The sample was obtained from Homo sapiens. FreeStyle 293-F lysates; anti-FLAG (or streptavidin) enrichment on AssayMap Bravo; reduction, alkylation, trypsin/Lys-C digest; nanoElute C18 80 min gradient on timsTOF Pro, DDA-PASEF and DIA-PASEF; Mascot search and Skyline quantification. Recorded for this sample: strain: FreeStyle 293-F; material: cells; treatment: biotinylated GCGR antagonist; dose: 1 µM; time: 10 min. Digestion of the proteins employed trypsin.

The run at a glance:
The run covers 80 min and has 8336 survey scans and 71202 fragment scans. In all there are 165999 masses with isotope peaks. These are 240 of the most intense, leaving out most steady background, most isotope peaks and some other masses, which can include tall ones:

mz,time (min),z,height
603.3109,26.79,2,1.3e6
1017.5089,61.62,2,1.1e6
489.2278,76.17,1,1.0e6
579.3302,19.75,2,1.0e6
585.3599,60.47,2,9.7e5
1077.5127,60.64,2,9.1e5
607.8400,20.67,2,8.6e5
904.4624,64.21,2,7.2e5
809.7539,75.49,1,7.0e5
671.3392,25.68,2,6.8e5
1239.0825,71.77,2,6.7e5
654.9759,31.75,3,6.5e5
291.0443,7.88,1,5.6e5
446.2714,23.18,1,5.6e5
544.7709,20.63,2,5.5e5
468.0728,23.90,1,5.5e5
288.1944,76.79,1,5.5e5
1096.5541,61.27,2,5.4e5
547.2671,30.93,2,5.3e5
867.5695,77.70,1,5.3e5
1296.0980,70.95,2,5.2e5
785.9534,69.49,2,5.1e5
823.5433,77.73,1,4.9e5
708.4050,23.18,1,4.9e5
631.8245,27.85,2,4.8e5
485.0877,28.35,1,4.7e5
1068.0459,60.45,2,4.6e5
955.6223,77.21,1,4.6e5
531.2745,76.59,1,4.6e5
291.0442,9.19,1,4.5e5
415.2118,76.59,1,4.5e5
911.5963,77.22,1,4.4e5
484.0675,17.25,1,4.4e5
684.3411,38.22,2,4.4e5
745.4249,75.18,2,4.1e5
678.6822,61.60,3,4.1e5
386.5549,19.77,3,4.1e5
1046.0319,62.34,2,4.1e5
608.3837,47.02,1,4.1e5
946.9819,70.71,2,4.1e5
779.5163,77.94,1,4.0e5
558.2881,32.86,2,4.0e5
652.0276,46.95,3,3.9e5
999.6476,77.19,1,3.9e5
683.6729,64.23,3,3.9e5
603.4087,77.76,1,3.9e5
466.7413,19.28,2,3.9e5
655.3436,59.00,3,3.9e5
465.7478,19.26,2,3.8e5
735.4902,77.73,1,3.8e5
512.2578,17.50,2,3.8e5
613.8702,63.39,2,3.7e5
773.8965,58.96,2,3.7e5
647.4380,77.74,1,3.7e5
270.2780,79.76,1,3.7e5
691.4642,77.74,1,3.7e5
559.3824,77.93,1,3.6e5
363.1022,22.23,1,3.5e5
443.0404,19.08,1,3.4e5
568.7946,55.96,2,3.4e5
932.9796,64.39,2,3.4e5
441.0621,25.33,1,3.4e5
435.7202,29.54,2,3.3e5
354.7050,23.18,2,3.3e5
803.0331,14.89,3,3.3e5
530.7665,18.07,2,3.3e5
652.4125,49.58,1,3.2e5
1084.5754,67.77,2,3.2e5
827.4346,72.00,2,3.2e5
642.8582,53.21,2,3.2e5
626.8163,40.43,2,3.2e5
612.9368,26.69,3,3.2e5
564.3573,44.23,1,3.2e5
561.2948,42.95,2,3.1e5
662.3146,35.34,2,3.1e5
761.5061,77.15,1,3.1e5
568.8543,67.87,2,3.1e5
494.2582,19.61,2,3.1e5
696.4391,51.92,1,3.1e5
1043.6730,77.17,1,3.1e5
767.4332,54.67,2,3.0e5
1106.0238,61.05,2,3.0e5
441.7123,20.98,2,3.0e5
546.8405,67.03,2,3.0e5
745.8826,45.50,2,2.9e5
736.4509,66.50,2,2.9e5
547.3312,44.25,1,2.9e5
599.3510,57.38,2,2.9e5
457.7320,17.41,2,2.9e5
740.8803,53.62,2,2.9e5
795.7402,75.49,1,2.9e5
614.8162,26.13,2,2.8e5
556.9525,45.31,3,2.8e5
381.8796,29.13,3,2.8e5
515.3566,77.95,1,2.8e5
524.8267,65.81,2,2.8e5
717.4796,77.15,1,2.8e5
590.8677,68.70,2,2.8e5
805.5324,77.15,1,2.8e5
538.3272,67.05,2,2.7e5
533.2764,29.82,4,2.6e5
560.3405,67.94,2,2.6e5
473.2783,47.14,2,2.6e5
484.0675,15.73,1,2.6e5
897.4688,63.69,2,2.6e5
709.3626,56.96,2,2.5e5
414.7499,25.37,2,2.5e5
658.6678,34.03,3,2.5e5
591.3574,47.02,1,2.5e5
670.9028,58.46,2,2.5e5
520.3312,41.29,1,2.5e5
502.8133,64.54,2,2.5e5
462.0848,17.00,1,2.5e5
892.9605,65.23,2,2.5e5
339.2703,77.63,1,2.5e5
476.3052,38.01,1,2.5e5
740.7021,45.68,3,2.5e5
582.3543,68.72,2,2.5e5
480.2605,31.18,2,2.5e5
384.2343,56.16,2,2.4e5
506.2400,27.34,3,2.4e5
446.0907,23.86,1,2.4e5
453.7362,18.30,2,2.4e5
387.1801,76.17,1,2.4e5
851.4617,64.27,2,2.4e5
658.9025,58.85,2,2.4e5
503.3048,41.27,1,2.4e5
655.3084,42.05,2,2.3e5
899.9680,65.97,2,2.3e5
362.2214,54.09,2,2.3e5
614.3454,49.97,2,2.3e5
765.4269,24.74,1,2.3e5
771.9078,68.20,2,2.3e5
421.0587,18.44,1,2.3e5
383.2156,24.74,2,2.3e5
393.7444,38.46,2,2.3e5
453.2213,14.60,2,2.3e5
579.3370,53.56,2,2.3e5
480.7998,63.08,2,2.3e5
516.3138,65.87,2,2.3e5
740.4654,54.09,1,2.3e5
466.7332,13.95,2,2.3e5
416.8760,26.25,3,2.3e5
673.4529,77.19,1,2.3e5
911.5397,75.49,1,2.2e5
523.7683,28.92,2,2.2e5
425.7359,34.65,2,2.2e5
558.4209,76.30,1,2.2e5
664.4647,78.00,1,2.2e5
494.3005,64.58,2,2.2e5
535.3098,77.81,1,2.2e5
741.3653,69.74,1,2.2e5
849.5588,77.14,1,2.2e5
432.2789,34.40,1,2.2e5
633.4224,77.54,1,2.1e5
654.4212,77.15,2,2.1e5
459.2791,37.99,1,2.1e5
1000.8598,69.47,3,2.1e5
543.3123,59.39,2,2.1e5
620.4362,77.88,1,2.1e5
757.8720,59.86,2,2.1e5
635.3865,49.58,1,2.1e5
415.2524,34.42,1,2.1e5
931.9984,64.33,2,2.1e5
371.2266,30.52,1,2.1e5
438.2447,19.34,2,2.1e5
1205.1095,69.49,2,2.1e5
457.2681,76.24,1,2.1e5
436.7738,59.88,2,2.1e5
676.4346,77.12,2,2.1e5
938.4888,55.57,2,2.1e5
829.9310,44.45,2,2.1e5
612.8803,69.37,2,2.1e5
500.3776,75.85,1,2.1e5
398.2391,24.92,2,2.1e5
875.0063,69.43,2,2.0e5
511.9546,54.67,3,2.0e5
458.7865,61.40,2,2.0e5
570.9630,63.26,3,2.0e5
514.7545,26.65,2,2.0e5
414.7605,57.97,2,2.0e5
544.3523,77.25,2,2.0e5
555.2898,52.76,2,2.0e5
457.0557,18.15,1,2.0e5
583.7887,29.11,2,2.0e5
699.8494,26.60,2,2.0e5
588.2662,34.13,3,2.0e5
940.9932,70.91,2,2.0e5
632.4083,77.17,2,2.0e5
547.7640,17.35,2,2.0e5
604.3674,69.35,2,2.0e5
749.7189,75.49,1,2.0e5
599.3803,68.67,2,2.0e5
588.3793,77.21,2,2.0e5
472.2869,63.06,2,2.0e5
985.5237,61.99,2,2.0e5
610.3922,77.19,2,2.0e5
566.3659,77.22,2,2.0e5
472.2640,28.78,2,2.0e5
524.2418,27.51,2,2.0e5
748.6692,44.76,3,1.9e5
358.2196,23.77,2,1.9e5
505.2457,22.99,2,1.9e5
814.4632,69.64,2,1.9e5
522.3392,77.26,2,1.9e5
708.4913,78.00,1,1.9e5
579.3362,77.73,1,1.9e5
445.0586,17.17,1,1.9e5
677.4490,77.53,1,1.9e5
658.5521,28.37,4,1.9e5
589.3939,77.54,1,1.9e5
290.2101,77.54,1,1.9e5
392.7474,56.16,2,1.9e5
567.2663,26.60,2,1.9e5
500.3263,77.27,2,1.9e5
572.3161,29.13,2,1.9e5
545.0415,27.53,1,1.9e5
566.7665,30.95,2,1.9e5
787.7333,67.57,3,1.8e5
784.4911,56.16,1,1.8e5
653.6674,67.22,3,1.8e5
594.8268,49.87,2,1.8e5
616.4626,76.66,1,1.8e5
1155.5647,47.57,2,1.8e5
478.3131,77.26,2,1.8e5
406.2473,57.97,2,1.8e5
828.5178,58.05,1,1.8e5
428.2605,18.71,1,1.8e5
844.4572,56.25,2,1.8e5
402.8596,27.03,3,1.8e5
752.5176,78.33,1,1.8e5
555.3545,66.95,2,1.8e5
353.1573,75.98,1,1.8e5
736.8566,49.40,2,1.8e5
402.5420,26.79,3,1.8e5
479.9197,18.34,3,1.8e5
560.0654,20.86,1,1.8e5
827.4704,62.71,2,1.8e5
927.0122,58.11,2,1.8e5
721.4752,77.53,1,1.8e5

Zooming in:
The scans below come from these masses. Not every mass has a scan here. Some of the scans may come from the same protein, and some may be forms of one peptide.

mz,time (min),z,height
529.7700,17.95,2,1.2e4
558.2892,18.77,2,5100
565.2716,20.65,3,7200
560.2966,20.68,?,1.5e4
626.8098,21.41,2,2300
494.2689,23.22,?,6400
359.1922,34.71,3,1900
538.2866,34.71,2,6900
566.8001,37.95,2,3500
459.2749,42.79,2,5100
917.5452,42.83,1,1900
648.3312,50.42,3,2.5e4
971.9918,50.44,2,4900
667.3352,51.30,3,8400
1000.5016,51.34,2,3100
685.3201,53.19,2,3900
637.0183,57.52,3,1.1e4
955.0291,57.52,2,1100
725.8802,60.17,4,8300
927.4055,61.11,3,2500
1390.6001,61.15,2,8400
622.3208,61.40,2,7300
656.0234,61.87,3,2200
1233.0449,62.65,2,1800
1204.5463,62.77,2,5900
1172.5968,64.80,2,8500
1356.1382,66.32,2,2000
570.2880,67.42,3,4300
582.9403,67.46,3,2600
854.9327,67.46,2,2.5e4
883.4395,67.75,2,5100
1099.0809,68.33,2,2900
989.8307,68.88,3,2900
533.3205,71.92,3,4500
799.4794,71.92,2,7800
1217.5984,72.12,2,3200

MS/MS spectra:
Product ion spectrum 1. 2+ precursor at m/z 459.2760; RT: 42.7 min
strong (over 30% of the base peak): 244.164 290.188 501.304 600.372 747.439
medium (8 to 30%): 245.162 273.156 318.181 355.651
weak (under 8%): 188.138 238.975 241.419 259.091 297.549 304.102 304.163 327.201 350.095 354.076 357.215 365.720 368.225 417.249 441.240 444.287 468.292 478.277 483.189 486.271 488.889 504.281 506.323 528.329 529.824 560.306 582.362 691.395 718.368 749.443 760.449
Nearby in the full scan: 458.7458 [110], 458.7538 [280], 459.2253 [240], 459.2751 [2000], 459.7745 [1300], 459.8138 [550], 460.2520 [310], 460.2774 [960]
Peaks accounted for:
244.164,y2
501.304,y5
600.372,y6
747.439,y7
318.181,b2
417.249,b3
582.362,y6-H2O
290.188,a2
304.163,int(FVG)
357.215,int(VGSI)
First choice: [Carbamidomethyl]-LFVGSIPK - highly likely
Source protein: Heterogeneous nuclear ribonucleoprotein Q (SYNCRIP, O60506) (or a close relative)

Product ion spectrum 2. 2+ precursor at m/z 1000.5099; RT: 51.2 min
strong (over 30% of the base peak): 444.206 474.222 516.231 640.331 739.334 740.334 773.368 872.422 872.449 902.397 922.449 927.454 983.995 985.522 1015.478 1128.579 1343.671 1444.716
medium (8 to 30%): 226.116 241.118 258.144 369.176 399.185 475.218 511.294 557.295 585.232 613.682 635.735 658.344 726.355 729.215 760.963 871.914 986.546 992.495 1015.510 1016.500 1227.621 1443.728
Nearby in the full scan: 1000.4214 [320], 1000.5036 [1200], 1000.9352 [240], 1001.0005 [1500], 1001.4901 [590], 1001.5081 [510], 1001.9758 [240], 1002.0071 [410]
Peaks accounted for:
474.222,y4
739.334,y6
902.397,y7
1015.478,y8
1128.579,y9
1227.621,y10
1443.728,y12
922.449,y16^2+
258.144,b2
444.206,b4
557.295,b5
658.344,b6
773.368,b7
872.449,b8
985.522,b9
927.454,b16^2+
369.176,b3-H2O
640.331,b6-H2O
First choice: [Carbamidomethyl]-VTEGLTDVILYHQPDDK - highly likely
Source protein: Heterogeneous nuclear ribonucleoprotein Q (SYNCRIP, O60506)

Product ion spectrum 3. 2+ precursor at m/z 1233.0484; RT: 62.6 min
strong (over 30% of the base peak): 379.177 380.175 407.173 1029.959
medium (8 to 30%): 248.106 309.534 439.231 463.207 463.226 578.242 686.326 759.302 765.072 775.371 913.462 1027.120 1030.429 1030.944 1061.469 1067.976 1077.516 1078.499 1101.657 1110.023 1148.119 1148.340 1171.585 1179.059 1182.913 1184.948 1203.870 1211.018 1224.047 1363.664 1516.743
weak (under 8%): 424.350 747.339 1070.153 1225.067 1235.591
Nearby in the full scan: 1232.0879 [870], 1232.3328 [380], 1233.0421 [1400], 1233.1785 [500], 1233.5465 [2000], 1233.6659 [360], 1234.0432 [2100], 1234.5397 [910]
Peaks accounted for:
463.207,y5
578.242,y6
1029.959,y20^2+
407.173,b2
775.371,b6
686.326,b5-H2O
379.177,a2
1224.047,prec-H2O^2+
First choice: [Carbamidomethyl]-YWPSLAGEDTYTEAFVDSGGDK - about even
Source protein: Nuclear pore complex protein Nup133 (NUP133, Q8WUM0), if the peptide is right

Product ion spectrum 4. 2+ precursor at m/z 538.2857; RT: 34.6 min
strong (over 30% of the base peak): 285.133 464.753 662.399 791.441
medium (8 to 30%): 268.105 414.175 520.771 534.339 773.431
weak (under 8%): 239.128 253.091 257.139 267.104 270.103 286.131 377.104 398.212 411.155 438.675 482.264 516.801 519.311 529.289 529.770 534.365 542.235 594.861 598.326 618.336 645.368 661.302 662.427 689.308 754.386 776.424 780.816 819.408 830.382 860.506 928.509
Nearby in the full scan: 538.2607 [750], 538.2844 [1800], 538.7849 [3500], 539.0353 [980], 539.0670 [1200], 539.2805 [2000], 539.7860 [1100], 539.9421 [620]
Peaks accounted for:
534.339,y4
662.399,y5
791.441,y6
464.753,y7^2+
285.133,b2
414.175,b3
542.235,b4
689.308,b5
645.368,y5-NH3
773.431,y6-H2O
257.139,a2
529.770,prec-NH3^2+
First choice: FHEQFIVR - almost certain
Source protein: Fragile X messenger ribonucleoprotein 1 (FMR1, Q06787)

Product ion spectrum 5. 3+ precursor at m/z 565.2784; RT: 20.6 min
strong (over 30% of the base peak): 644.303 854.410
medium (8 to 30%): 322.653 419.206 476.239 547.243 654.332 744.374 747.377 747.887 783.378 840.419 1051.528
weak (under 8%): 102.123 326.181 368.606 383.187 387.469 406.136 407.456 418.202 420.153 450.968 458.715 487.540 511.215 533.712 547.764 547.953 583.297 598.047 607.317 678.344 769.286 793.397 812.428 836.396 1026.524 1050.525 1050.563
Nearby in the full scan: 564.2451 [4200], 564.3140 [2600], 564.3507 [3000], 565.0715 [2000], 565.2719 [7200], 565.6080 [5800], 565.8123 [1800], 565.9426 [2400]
Peaks accounted for:
418.202,y4
547.243,y5
644.303,y6
322.653,y6^2+
840.419,y8
747.377,y16^2+
783.378,b9
854.410,b10
476.239,b11^2+
1050.525,b12
383.187,b9-H2O^2+
836.396,b10-H2O
1051.528,b12 M+1
First choice: AEGSRPGGAAPVPEEGGR - highly likely
Source protein: Ras-related protein Rab-34, isoform NARR (RAB34, P0DI83)

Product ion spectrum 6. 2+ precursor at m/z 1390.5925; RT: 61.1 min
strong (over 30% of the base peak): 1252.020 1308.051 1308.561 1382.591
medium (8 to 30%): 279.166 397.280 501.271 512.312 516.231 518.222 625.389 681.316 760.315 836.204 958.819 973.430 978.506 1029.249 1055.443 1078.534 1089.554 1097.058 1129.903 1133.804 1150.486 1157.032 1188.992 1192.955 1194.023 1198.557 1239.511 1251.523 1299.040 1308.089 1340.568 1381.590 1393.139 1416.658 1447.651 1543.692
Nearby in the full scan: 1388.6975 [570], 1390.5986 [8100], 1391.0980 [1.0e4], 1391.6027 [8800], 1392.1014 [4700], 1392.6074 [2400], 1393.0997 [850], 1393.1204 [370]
Peaks accounted for:
279.166,y2
681.316,y6
1239.511,y11
397.280,b4
512.312,b5
1198.557,b10
1150.486,b20^2+
1194.023,b21^2+
1251.523,b22^2+
1308.051,b23^2+
1299.040,b23-H2O^2+
1381.590,prec-H2O^2+
1252.020,b22^2+ M+1
1308.561,b23^2+ M+1
First choice: ALVLDC[Carbamidomethyl]HYPEDEVGQEDEAESDIF - highly likely
Source protein: Complement component 1 Q subcomponent-binding protein, mitochondrial (C1QBP, Q07021)

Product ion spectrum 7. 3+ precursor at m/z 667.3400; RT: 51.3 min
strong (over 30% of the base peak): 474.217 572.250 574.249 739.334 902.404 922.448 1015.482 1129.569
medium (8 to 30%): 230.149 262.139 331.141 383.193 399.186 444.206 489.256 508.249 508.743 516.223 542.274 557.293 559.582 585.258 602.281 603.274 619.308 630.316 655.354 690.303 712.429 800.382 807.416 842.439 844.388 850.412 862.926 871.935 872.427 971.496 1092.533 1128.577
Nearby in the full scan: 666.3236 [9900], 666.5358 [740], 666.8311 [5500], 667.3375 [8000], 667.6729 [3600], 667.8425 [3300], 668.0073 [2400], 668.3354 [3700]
Same neutral mass as scan 2, in a different charge state and at about the same time. Recurring here: that scan's b4, b5, y4, y6, y7, y8, y9 and y16^2+.
Peaks accounted for:
262.139,y2
474.217,y4
602.281,y5
739.334,y6
902.404,y7
1015.482,y8
508.249,y8^2+
1128.577,y9
807.416,y14^2+
871.935,y15^2+
922.448,y16^2+
444.206,b4
557.293,b5
872.427,b8
585.258,y5-NH3
862.926,y15-H2O^2+
230.149,a2
542.274,int(LYHQ)
First choice: [Carbamidomethyl]-VTEGLTDVILYHQPDDK - highly likely
Source protein: Heterogeneous nuclear ribonucleoprotein Q (SYNCRIP, O60506)

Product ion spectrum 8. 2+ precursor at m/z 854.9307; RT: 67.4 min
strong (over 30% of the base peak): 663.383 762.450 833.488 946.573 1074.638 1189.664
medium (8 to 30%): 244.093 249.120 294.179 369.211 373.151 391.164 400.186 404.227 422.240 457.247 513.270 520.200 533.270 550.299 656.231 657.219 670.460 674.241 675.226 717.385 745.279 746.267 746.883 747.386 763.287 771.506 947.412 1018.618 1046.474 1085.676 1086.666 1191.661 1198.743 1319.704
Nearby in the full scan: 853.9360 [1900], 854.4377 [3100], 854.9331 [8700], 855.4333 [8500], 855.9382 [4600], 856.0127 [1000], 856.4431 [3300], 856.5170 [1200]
Peaks accounted for:
294.179,y2
422.240,y3
550.299,y4
663.383,y5
762.450,y6
833.488,y7
946.573,y8
1074.638,y10
1189.664,y11
391.164,b3
520.200,b4
763.287,b7
947.412,b9
1046.474,b10
404.227,y3-H2O
533.270,y4-NH3
373.151,b3-H2O
674.241,b6-H2O
675.226,b6-NH3
745.279,b7-H2O
746.267,b7-NH3
249.120,a2
244.093,int(NE)
First choice: EFNEDGALAVLQQFK - almost certain
Source protein: Heterogeneous nuclear ribonucleoprotein Q (SYNCRIP, O60506)

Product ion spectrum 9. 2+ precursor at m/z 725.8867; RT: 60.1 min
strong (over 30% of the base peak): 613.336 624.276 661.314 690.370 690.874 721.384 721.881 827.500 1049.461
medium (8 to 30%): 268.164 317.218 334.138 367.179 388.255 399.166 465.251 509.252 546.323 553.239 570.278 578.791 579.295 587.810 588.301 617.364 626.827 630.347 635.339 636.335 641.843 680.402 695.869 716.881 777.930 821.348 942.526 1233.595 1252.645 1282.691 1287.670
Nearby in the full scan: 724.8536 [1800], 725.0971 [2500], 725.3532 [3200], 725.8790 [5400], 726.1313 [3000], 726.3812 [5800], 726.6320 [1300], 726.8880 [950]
Peaks accounted for:
317.218,y3
388.255,y4
546.323,y6
617.364,y7
827.500,y9
942.526,y10
613.336,y12^2+
1282.691,y13
641.843,y13^2+
690.370,y14^2+
509.252,b5
624.276,b6
716.881,prec-H2O^2+
399.166,int(PWD)
553.239,int(PGPWD)
690.874,y14^2+ M+1
First choice: APGPWDPLASAAGLK - almost certain
Source protein: DnaJ homolog subfamily B member 6 (DNAJB6, O75190)

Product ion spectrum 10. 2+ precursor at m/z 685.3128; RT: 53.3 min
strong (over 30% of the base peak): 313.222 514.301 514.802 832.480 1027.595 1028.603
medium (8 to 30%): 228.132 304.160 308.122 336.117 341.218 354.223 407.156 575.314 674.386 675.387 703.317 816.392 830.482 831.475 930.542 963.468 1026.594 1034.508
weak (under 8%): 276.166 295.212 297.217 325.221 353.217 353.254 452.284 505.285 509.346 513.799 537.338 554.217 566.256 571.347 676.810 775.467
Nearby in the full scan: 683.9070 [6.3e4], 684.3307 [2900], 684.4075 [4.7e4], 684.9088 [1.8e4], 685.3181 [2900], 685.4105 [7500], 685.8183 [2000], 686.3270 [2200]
Peaks accounted for:
304.160,y2
566.256,y4
703.317,y5
816.392,y6
963.468,y7
1034.508,y8
336.117,b2
407.156,b3
554.217,b4
308.122,a2
676.810,prec-NH3^2+
First choice: D[Carbamidomethyl]YAFIHFDER - less likely; else [Carbamidomethyl]-DYAFIHFDER - less likely
Positional isomers that this scan does not fully resolve.
Source protein: Heterogeneous nuclear ribonucleoprotein Q (SYNCRIP, O60506), if the peptide is right

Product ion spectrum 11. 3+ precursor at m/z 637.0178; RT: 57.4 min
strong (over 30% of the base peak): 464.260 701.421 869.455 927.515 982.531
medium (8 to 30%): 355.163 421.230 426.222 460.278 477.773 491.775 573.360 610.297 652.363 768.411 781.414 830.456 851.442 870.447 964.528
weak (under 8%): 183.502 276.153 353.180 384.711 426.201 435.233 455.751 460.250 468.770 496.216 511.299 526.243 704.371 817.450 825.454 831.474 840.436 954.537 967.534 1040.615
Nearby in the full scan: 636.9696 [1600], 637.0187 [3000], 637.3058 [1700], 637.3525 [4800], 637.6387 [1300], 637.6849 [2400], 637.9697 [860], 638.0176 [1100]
Peaks accounted for:
276.153,y2
460.278,y4
573.360,y5
701.421,y6
830.456,y7
927.515,y8
464.260,y8^2+
1040.615,y9
511.299,b4
768.411,b6
384.711,b6^2+
869.455,b7
435.233,b7^2+
982.531,b8
491.775,b8^2+
817.450,b14^2+
455.751,y8-NH3^2+
851.442,b7-H2O
426.222,b7-H2O^2+
964.528,b8-H2O
954.537,a8
355.163,int(PEQ)
496.216,int(HQET)
652.363,int(PEQLLA)
First choice: FLLHQETLPEQLLAEK - almost certain
Source protein: Nuclear pore complex protein Nup133 (NUP133, Q8WUM0)

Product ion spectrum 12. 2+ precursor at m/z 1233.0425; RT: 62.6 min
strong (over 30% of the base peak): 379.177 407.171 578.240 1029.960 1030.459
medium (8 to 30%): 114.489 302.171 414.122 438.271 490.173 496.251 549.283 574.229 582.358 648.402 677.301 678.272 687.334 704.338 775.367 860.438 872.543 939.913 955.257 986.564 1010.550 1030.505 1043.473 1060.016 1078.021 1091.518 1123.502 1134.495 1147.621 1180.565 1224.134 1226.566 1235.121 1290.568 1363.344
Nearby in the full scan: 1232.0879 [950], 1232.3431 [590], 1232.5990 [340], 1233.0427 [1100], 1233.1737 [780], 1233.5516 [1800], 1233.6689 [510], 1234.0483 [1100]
Peaks accounted for:
578.240,y6
1029.960,y20^2+
407.171,b2
704.338,b5
379.177,a2
1030.459,y20^2+ M+1
First choice: [Carbamidomethyl]-YWPSLAGEDTYTEAFVDSGGDK - less likely
Source protein: Nuclear pore complex protein Nup133 (NUP133, Q8WUM0), if the peptide is right

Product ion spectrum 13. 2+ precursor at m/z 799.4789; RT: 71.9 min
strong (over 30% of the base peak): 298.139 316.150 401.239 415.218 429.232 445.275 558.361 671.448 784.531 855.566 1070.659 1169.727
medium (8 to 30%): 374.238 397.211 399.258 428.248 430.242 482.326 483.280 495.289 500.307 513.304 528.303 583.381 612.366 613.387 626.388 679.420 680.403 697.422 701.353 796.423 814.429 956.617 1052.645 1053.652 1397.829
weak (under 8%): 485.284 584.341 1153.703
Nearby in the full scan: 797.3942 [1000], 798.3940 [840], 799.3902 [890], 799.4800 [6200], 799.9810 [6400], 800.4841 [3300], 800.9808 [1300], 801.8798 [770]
Peaks accounted for:
374.238,y3
445.275,y4
558.361,y5
671.448,y6
784.531,y7
855.566,y8
956.617,y9
1070.659,y10
1169.727,y11
1397.829,y13
316.150,b3
429.232,b4
528.303,b5
814.429,b8
428.248,y4-NH3
1052.645,y10-H2O
298.139,b3-H2O
796.423,b8-H2O
401.239,a4
500.307,a5
399.258,int(TAIL)
415.218,int(SDLV)
1053.652,y10-H2O M+1
First choice: LSDLVNTAILIALNK - almost certain
Source protein: Nuclear pore complex protein Nup133 (NUP133, Q8WUM0)

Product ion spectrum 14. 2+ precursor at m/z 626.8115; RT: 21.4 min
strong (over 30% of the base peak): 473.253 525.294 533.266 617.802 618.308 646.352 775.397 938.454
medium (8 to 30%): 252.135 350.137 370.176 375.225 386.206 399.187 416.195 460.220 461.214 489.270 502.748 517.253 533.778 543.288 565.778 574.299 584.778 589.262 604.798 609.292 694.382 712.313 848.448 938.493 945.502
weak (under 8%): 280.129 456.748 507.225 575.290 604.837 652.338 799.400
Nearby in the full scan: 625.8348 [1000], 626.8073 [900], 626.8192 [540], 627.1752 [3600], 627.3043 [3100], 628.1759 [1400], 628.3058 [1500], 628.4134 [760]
Peaks accounted for: no assignments
First choice: unknown

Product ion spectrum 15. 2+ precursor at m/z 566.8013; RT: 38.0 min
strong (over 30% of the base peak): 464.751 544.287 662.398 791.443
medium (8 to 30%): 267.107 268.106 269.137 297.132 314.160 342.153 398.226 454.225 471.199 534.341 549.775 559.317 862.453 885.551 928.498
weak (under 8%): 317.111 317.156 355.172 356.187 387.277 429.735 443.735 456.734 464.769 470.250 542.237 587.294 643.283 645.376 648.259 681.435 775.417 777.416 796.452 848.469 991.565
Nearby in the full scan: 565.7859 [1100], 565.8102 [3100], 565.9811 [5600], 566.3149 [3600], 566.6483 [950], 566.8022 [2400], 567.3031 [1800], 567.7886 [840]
Compared with scan 4, this peptide measures about 57.03 Da heavier. Recurring here: scan 4's y4, y5, y6 and y7^2+. Shifted by that mass: that scan's b3 to 471.199.
Peaks accounted for:
387.277,y3
534.341,y4
662.398,y5
791.443,y6
928.498,y7
464.751,y7^2+
342.153,b2
471.199,b3
645.376,y5-NH3
314.160,a2
267.107,int(HE)
542.237,int(HEQF)
First choice: [Carbamidomethyl]-FHEQFIVR - highly likely
Source protein: Fragile X messenger ribonucleoprotein 1 (FMR1, Q06787)

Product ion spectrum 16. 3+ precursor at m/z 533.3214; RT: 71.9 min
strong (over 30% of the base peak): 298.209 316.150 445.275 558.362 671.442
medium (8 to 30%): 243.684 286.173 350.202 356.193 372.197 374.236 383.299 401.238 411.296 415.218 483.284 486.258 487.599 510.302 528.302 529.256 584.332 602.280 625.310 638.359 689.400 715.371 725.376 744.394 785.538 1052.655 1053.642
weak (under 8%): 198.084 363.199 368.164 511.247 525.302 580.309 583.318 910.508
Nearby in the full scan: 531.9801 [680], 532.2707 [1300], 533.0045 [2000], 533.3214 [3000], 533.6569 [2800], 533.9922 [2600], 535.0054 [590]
Same neutral mass as scan 13, at another charge and at about the same time. Shared peaks include scan 13's b3, b5, y3, y4, y5 and y6.
Peaks accounted for:
374.236,y3
445.275,y4
558.362,y5
671.442,y6
316.150,b3
528.302,b5
1052.655,y10-H2O
1053.642,y10-NH3
625.310,b6-NH3
725.376,b7-H2O
286.173,int(TAI)
411.296,int(AILI)
415.218,int(SDLV)
First choice: LSDLVNTAILIALNK - highly likely
Source protein: Nuclear pore complex protein Nup133 (NUP133, Q8WUM0)

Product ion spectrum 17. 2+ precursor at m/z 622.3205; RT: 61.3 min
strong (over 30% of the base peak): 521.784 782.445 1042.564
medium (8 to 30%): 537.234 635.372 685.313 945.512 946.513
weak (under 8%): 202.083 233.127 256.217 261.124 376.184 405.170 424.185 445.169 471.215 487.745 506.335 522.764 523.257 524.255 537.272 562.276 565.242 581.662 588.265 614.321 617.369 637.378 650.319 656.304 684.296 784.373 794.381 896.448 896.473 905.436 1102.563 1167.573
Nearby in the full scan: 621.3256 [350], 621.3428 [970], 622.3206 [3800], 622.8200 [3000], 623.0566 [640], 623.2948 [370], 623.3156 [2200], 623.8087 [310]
Peaks accounted for:
506.335,y4
635.372,y5
782.445,y6
945.512,y7
1042.564,y8
521.784,y8^2+
202.083,b2
617.369,y5-H2O
445.169,b4-NH3
233.127,int(PY-CO)
261.124,int(PY)
424.185,int(FEF)
523.257,int(FEFV)
537.234,int(PYFE)
First choice: SNPYFEFVLK - almost certain
Source protein: Nuclear pore complex protein Nup133 (NUP133, Q8WUM0)

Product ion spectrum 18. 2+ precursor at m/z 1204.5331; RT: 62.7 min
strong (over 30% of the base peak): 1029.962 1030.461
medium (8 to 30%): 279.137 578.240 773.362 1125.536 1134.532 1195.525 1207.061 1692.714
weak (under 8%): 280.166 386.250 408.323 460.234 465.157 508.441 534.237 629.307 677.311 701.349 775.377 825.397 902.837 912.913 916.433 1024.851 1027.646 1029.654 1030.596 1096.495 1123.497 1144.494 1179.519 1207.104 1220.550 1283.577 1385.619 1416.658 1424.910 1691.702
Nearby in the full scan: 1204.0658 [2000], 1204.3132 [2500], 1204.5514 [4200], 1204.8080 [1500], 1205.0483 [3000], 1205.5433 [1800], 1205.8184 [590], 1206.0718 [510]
Peaks accounted for:
578.240,y6
677.311,y7
1029.962,y20^2+
534.237,b4
775.377,b7
1283.577,b11
629.307,b5-H2O
1195.525,prec-H2O^2+
1030.461,y20^2+ M+1
First choice: YWPSLAGEDTYTEAFVDSGGDK - highly likely
Source protein: Nuclear pore complex protein Nup133 (NUP133, Q8WUM0)

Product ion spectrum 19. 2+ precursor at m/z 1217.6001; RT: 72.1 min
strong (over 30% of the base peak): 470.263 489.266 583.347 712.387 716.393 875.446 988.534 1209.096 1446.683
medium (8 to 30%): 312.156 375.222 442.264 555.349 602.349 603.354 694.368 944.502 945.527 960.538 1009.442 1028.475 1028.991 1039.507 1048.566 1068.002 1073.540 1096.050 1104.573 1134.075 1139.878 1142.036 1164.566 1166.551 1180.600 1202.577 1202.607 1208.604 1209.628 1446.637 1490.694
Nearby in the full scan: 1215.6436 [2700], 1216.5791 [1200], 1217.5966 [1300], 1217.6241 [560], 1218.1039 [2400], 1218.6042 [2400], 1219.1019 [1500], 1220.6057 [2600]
Peaks accounted for:
375.222,y3
489.266,y4
602.349,y5
716.393,y6
944.502,y8
1073.540,y9
1202.577,y10
1446.637,y12
1039.507,y17^2+
470.263,b4
583.347,b5
712.387,b6
875.446,b7
988.534,b8
1490.694,b12
694.368,b6-H2O
442.264,a4
555.349,a5
960.538,a8
1208.604,prec-H2O^2+
1209.096,prec-NH3^2+
First choice: [Carbamidomethyl]-ALDLLEYIDEEEDININDLK - more likely than not
Source protein: Nuclear pore complex protein Nup133 (NUP133, Q8WUM0), if the peptide is right

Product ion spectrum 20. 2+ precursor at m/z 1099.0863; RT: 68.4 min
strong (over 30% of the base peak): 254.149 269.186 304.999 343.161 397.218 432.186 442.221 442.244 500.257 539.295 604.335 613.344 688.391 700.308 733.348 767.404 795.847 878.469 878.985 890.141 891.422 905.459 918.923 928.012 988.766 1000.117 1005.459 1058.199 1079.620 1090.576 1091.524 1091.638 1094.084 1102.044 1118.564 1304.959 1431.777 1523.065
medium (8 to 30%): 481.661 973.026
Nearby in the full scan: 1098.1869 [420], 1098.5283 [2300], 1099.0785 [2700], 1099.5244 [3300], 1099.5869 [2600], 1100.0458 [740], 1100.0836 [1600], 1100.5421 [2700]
Peaks accounted for:
500.257,y4
613.344,y5
891.422,y7
1005.459,y8
1118.564,y9
1431.777,y12
878.469,y15^2+
928.012,y16^2+
343.161,b3
442.221,b4
1079.620,b10
1090.576,prec-NH3^2+
First choice: [Carbamidomethyl]-GLDVPQVSLIINYDLPNNR - about even
Source protein: Eukaryotic initiation factor 4A-III (EIF4A3, P38919), if the peptide is right

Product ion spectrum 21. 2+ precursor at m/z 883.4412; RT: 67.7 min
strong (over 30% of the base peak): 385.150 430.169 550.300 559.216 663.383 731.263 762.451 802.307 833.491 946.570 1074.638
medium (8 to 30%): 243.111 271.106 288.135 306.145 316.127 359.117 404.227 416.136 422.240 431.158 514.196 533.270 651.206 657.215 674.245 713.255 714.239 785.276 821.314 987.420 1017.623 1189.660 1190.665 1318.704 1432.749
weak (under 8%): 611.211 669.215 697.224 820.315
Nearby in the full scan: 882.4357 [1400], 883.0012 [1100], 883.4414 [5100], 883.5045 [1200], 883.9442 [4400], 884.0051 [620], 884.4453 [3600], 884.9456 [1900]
Peaks accounted for:
422.240,y3
550.300,y4
663.383,y5
762.451,y6
833.491,y7
946.570,y8
1017.623,y9
1074.638,y10
1189.660,y11
1318.704,y12
1432.749,y13
820.315,b7
404.227,y3-H2O
533.270,y4-NH3
316.127,b2-H2O
430.169,b3-H2O
431.158,b3-NH3
559.216,b4-H2O
674.245,b5-H2O
731.263,b6-H2O
802.307,b7-H2O
987.420,b9-NH3
306.145,a2
1190.665,y11 M+1
First choice: E[Carbamidomethyl]FNEDGALAVLQQFK - less likely; else [Carbamidomethyl]-EFNEDGALAVLQQFK - less likely
Positional isomers that this scan does not fully resolve.
Source protein: Heterogeneous nuclear ribonucleoprotein Q (SYNCRIP, O60506), if the peptide is right

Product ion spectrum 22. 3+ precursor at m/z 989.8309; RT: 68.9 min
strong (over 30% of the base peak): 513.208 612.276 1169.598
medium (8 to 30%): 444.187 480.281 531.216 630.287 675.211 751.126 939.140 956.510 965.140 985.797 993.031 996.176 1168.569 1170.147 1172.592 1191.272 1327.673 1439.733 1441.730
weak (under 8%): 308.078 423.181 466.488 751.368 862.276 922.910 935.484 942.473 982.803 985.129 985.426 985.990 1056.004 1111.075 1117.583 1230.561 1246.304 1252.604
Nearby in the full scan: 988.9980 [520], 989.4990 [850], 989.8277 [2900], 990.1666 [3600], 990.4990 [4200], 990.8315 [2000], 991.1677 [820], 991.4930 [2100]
Peaks accounted for:
956.510,y17^2+
1169.598,y21^2+
444.187,b3
531.216,b4
630.287,b5
985.426,b8
1168.569,b21^2+
751.368,y6-H2O
513.208,b4-H2O
612.276,b5-H2O
First choice: [Carbamidomethyl]-WAESVPEEAPGFSNTSLIILHQLEDK - about even
Source protein: Nuclear pore complex protein Nup133 (NUP133, Q8WUM0), if the peptide is right

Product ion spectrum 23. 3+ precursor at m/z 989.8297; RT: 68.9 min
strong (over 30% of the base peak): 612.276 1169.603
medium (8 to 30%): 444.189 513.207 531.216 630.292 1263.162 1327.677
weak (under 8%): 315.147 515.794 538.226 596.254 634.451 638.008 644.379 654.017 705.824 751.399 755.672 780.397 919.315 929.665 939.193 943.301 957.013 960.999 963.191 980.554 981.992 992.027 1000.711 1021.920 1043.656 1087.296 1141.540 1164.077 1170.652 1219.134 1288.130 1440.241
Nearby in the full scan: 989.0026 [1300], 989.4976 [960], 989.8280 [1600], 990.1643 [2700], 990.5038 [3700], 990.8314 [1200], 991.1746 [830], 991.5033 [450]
Peaks accounted for:
992.027,y18^2+
1169.603,y21^2+
1219.134,y22^2+
315.147,b2
444.189,b3
531.216,b4
630.292,b5
513.207,b4-H2O
612.276,b5-H2O
First choice: [Carbamidomethyl]-WAESVPEEAPGFSNTSLIILHQLEDK - about even
Source protein: Nuclear pore complex protein Nup133 (NUP133, Q8WUM0), if the peptide is right

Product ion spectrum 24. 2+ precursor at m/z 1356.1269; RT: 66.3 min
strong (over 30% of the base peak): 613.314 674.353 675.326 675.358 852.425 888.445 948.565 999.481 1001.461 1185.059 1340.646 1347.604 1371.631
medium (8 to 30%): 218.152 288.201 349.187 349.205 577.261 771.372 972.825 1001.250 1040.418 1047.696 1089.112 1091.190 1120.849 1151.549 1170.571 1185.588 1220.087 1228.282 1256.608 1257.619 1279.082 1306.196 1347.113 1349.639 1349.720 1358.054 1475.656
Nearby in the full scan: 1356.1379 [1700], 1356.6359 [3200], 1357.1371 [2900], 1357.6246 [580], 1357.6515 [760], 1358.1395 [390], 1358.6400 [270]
Peaks accounted for:
218.152,y2
349.187,y3
674.353,y6
1001.461,y9
1340.646,y12
1185.059,y22^2+
613.314,b5
771.372,b7
999.481,b9
1185.588,b10
1256.608,b11
1371.631,b12
852.425,b8-H2O
1347.113,prec-H2O^2+
1347.604,prec-NH3^2+
1257.619,b11 M+1
First choice: [Carbamidomethyl]-VWGNVGTVEWADPIEDPDPEVMAK - about even
Source protein: Heterogeneous nuclear ribonucleoprotein Q (SYNCRIP, O60506), if the peptide is right

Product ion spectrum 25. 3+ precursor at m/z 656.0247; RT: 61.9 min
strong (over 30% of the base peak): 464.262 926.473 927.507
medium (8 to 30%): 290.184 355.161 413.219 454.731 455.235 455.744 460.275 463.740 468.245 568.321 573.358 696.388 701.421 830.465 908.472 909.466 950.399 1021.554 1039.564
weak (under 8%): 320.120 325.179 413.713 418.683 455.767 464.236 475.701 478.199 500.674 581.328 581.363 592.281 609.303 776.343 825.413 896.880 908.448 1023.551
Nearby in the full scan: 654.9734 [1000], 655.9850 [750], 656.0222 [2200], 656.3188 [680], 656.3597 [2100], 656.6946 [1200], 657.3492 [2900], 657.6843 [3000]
Relative to scan 11, the neutral mass is about 57.02 Da heavier. Recurring here: scan 11's y4, y5, y6, y7, y8 and y8^2+. Moved by the same mass, divided by the ion's charge: scan 11's b4 to 568.321, b6 to 825.413, b6^2+ to 413.219, b7 to 926.473, b7^2+ to 463.740.
Peaks accounted for:
460.275,y4
573.358,y5
701.421,y6
830.465,y7
927.507,y8
464.262,y8^2+
568.321,b4
696.388,b5
825.413,b6
413.219,b6^2+
926.473,b7
463.740,b7^2+
1039.564,b8
455.744,y8-NH3^2+
908.472,b7-H2O
454.731,b7-H2O^2+
455.235,b7-NH3^2+
1021.554,b8-H2O
290.184,a2
355.161,int(PEQ)
468.245,int(LPEQ)
581.328,int(PEQLL)
First choice: [Carbamidomethyl]-FLLHQETLPEQLLAEK - about even; else FLLH[Carbamidomethyl]QETLPEQLLAEK - less likely
Positional isomers that this scan does not fully resolve.
Source protein: Nuclear pore complex protein Nup133 (NUP133, Q8WUM0), if the peptide is right

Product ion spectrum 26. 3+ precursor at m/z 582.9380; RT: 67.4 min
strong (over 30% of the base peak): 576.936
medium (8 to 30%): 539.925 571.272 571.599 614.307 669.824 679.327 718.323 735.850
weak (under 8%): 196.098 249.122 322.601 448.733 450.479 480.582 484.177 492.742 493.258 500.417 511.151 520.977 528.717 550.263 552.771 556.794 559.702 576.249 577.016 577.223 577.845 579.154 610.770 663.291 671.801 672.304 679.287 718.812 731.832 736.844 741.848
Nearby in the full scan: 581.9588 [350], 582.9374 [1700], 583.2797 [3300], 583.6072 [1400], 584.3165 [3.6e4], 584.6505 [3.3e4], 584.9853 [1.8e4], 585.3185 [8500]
Peaks accounted for: no assignments
First choice: none found

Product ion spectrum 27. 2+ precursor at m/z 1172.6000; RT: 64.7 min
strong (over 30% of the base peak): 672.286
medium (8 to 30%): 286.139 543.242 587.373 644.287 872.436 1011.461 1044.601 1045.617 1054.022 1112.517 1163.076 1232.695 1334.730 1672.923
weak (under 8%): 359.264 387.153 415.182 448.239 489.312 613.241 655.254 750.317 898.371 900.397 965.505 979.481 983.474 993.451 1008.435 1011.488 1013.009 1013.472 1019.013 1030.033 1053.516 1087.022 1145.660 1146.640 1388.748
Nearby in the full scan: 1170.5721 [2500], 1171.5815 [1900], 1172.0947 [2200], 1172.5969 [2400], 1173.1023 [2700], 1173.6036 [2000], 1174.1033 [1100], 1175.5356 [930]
Peaks accounted for:
359.264,y3
587.373,y5
1044.601,y9
1145.660,y10
1232.695,y11
1672.923,y15
965.505,y17^2+
1030.033,y18^2+
286.139,b2
415.182,b3
543.242,b4
672.286,b5
898.371,b7
1011.461,b8
1112.517,b9
655.254,b5-NH3
993.451,b8-H2O
644.287,a5
387.153,int(EEQ)
First choice: [Carbamidomethyl]-VEEQEPELTSTPNFVVEVIK - more likely than not
Source protein: Complement component 1 Q subcomponent-binding protein, mitochondrial (C1QBP, Q07021), if the peptide is right

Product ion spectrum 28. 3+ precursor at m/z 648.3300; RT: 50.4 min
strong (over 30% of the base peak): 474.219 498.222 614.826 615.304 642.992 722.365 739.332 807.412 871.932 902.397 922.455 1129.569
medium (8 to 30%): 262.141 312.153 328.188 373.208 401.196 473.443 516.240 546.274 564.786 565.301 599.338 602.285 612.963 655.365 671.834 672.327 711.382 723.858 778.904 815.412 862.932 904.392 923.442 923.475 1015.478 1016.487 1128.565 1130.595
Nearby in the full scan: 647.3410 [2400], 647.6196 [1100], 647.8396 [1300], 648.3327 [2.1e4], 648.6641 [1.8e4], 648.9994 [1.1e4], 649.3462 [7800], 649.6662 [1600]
Against scan 7, this peptide measures about 57.03 Da lighter. Shared peaks include that scan's y4, y6, y7, y8, y9, y14^2+, y15^2+ and y16^2+. Moved by the same mass: that scan's b8 to 815.412.
Peaks accounted for:
262.141,y2
474.219,y4
739.332,y6
902.397,y7
1015.478,y8
1128.565,y9
564.786,y9^2+
671.834,y11^2+
722.365,y12^2+
778.904,y13^2+
807.412,y14^2+
871.932,y15^2+
922.455,y16^2+
615.304,y16^3+
815.412,b8
862.932,y15-H2O^2+
312.153,b3-H2O
328.188,int(DVI)
First choice: VTEGLTDVILYHQPDDK - almost certain
Source protein: Heterogeneous nuclear ribonucleoprotein Q (SYNCRIP, O60506)

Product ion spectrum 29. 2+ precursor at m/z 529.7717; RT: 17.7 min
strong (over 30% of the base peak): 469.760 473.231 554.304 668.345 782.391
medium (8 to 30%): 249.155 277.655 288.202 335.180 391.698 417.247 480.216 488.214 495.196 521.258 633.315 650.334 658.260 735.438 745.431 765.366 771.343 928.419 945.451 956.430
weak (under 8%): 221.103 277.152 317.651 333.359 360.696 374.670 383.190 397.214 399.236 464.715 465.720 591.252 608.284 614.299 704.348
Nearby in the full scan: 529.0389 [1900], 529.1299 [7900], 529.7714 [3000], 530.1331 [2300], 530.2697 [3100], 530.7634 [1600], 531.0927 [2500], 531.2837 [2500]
Peaks accounted for:
288.202,y2
417.247,y3
554.304,y4
277.655,y4^2+
668.345,y5
782.391,y6
391.698,y6^2+
945.451,y7
473.231,y7^2+
277.152,b2
771.343,b6
399.236,y3-H2O
650.334,y5-H2O
765.366,y6-NH3
383.190,y6-NH3^2+
928.419,y7-NH3
464.715,y7-NH3^2+
488.214,b4-NH3
249.155,a2
521.258,prec-NH3^2+
495.196,int(NNHE)
First choice: LYNNHEIR - almost certain
Source protein: Heterogeneous nuclear ribonucleoprotein Q (SYNCRIP, O60506)

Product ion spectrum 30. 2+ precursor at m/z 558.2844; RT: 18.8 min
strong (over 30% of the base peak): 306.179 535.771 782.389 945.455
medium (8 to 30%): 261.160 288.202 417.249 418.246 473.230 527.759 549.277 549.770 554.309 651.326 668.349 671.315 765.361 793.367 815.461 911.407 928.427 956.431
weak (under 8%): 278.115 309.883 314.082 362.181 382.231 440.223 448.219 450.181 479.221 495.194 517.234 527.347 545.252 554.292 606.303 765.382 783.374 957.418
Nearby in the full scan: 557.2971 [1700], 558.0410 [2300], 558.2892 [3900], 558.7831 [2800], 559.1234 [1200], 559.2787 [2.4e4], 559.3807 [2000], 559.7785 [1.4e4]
Relative to scan 29, this peptide measures about 57.03 Da heavier. The peaks in common include that scan's y2, y3, y4, y5, y6, y7 and y7^2+.
Peaks accounted for:
288.202,y2
417.249,y3
554.309,y4
668.349,y5
782.389,y6
945.455,y7
473.230,y7^2+
448.219,b3
651.326,y5-NH3
765.361,y6-NH3
928.427,y7-NH3
306.179,a2
549.277,prec-H2O^2+
549.770,prec-NH3^2+
278.115,int(YN)
495.194,int(NNHE)
First choice: [Carbamidomethyl]-LYNNHEIR - highly likely
Source protein: Heterogeneous nuclear ribonucleoprotein Q (SYNCRIP, O60506)

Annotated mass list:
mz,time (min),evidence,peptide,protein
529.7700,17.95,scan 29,LYNNHEIR,SYNCRIP
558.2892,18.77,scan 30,[Carbamidomethyl]-LYNNHEIR,SYNCRIP
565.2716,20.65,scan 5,AEGSRPGGAAPVPEEGGR,RAB34
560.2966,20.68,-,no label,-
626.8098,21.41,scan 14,no label,-
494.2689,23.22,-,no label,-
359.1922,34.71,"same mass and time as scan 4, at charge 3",FHEQFIVR,FMR1
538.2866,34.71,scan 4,FHEQFIVR,FMR1
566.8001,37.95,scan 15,[Carbamidomethyl]-FHEQFIVR,FMR1
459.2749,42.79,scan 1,[Carbamidomethyl]-LFVGSIPK,SYNCRIP (or a close relative)
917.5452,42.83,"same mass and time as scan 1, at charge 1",[Carbamidomethyl]-LFVGSIPK,SYNCRIP (or a close relative)
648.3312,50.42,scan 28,VTEGLTDVILYHQPDDK,SYNCRIP
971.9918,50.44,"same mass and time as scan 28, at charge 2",VTEGLTDVILYHQPDDK,SYNCRIP
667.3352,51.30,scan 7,[Carbamidomethyl]-VTEGLTDVILYHQPDDK,SYNCRIP
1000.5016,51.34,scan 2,[Carbamidomethyl]-VTEGLTDVILYHQPDDK,SYNCRIP
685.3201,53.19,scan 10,D[Carbamidomethyl]YAFIHFDER (only a guess),"SYNCRIP, if the peptide is right"
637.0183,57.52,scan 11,FLLHQETLPEQLLAEK,NUP133
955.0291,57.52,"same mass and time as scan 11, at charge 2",FLLHQETLPEQLLAEK,NUP133
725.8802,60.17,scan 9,APGPWDPLASAAGLK,DNAJB6
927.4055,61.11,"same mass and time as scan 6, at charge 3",ALVLDC[Carbamidomethyl]HYPEDEVGQEDEAESDIF,C1QBP
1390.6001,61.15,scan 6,ALVLDC[Carbamidomethyl]HYPEDEVGQEDEAESDIF,C1QBP
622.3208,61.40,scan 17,SNPYFEFVLK,NUP133
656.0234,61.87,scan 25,[Carbamidomethyl]-FLLHQETLPEQLLAEK (uncertain),"NUP133, if the peptide is right"
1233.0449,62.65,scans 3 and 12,[Carbamidomethyl]-YWPSLAGEDTYTEAFVDSGGDK (only a guess),"NUP133, if the peptide is right"
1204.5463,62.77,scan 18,YWPSLAGEDTYTEAFVDSGGDK,NUP133
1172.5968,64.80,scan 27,[Carbamidomethyl]-VEEQEPELTSTPNFVVEVIK (uncertain),"C1QBP, if the peptide is right"
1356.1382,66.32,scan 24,[Carbamidomethyl]-VWGNVGTVEWADPIEDPDPEVMAK (only a guess),"SYNCRIP, if the peptide is right"
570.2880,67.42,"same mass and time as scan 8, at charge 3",EFNEDGALAVLQQFK,SYNCRIP
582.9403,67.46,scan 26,no label,-
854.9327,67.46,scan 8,EFNEDGALAVLQQFK,SYNCRIP
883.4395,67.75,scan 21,E[Carbamidomethyl]FNEDGALAVLQQFK (only a guess),"SYNCRIP, if the peptide is right"
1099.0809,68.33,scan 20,[Carbamidomethyl]-GLDVPQVSLIINYDLPNNR (only a guess),"EIF4A3, if the peptide is right"
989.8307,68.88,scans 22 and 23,[Carbamidomethyl]-WAESVPEEAPGFSNTSLIILHQLEDK (only a guess),"NUP133, if the peptide is right"
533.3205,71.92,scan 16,LSDLVNTAILIALNK,NUP133
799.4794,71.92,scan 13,LSDLVNTAILIALNK,NUP133
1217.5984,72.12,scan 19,[Carbamidomethyl]-ALDLLEYIDEEEDININDLK (uncertain),"NUP133, if the peptide is right"

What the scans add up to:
- Scans 1, 2, 7, 8, 28, 29 and 30: 4 peptides of Heterogeneous nuclear ribonucleoprotein Q (SYNCRIP, O60506). These scans cover residues 67-81, 222-229, 245-252 and 266-282 of its 623 residues. 1 of the peptides could also come from a close relative. Scans 10, 21 and 24 may belong here too.
- Scans 11, 13, 16, 17 and 18: 4 peptides of Nuclear pore complex protein Nup133 (NUP133, Q8WUM0). These scans cover residues 186-207, 660-674, 1001-1016 and 1136-1145 of its 1156 residues. Scans 3, 12, 19, 22, 23 and 25 may belong here too.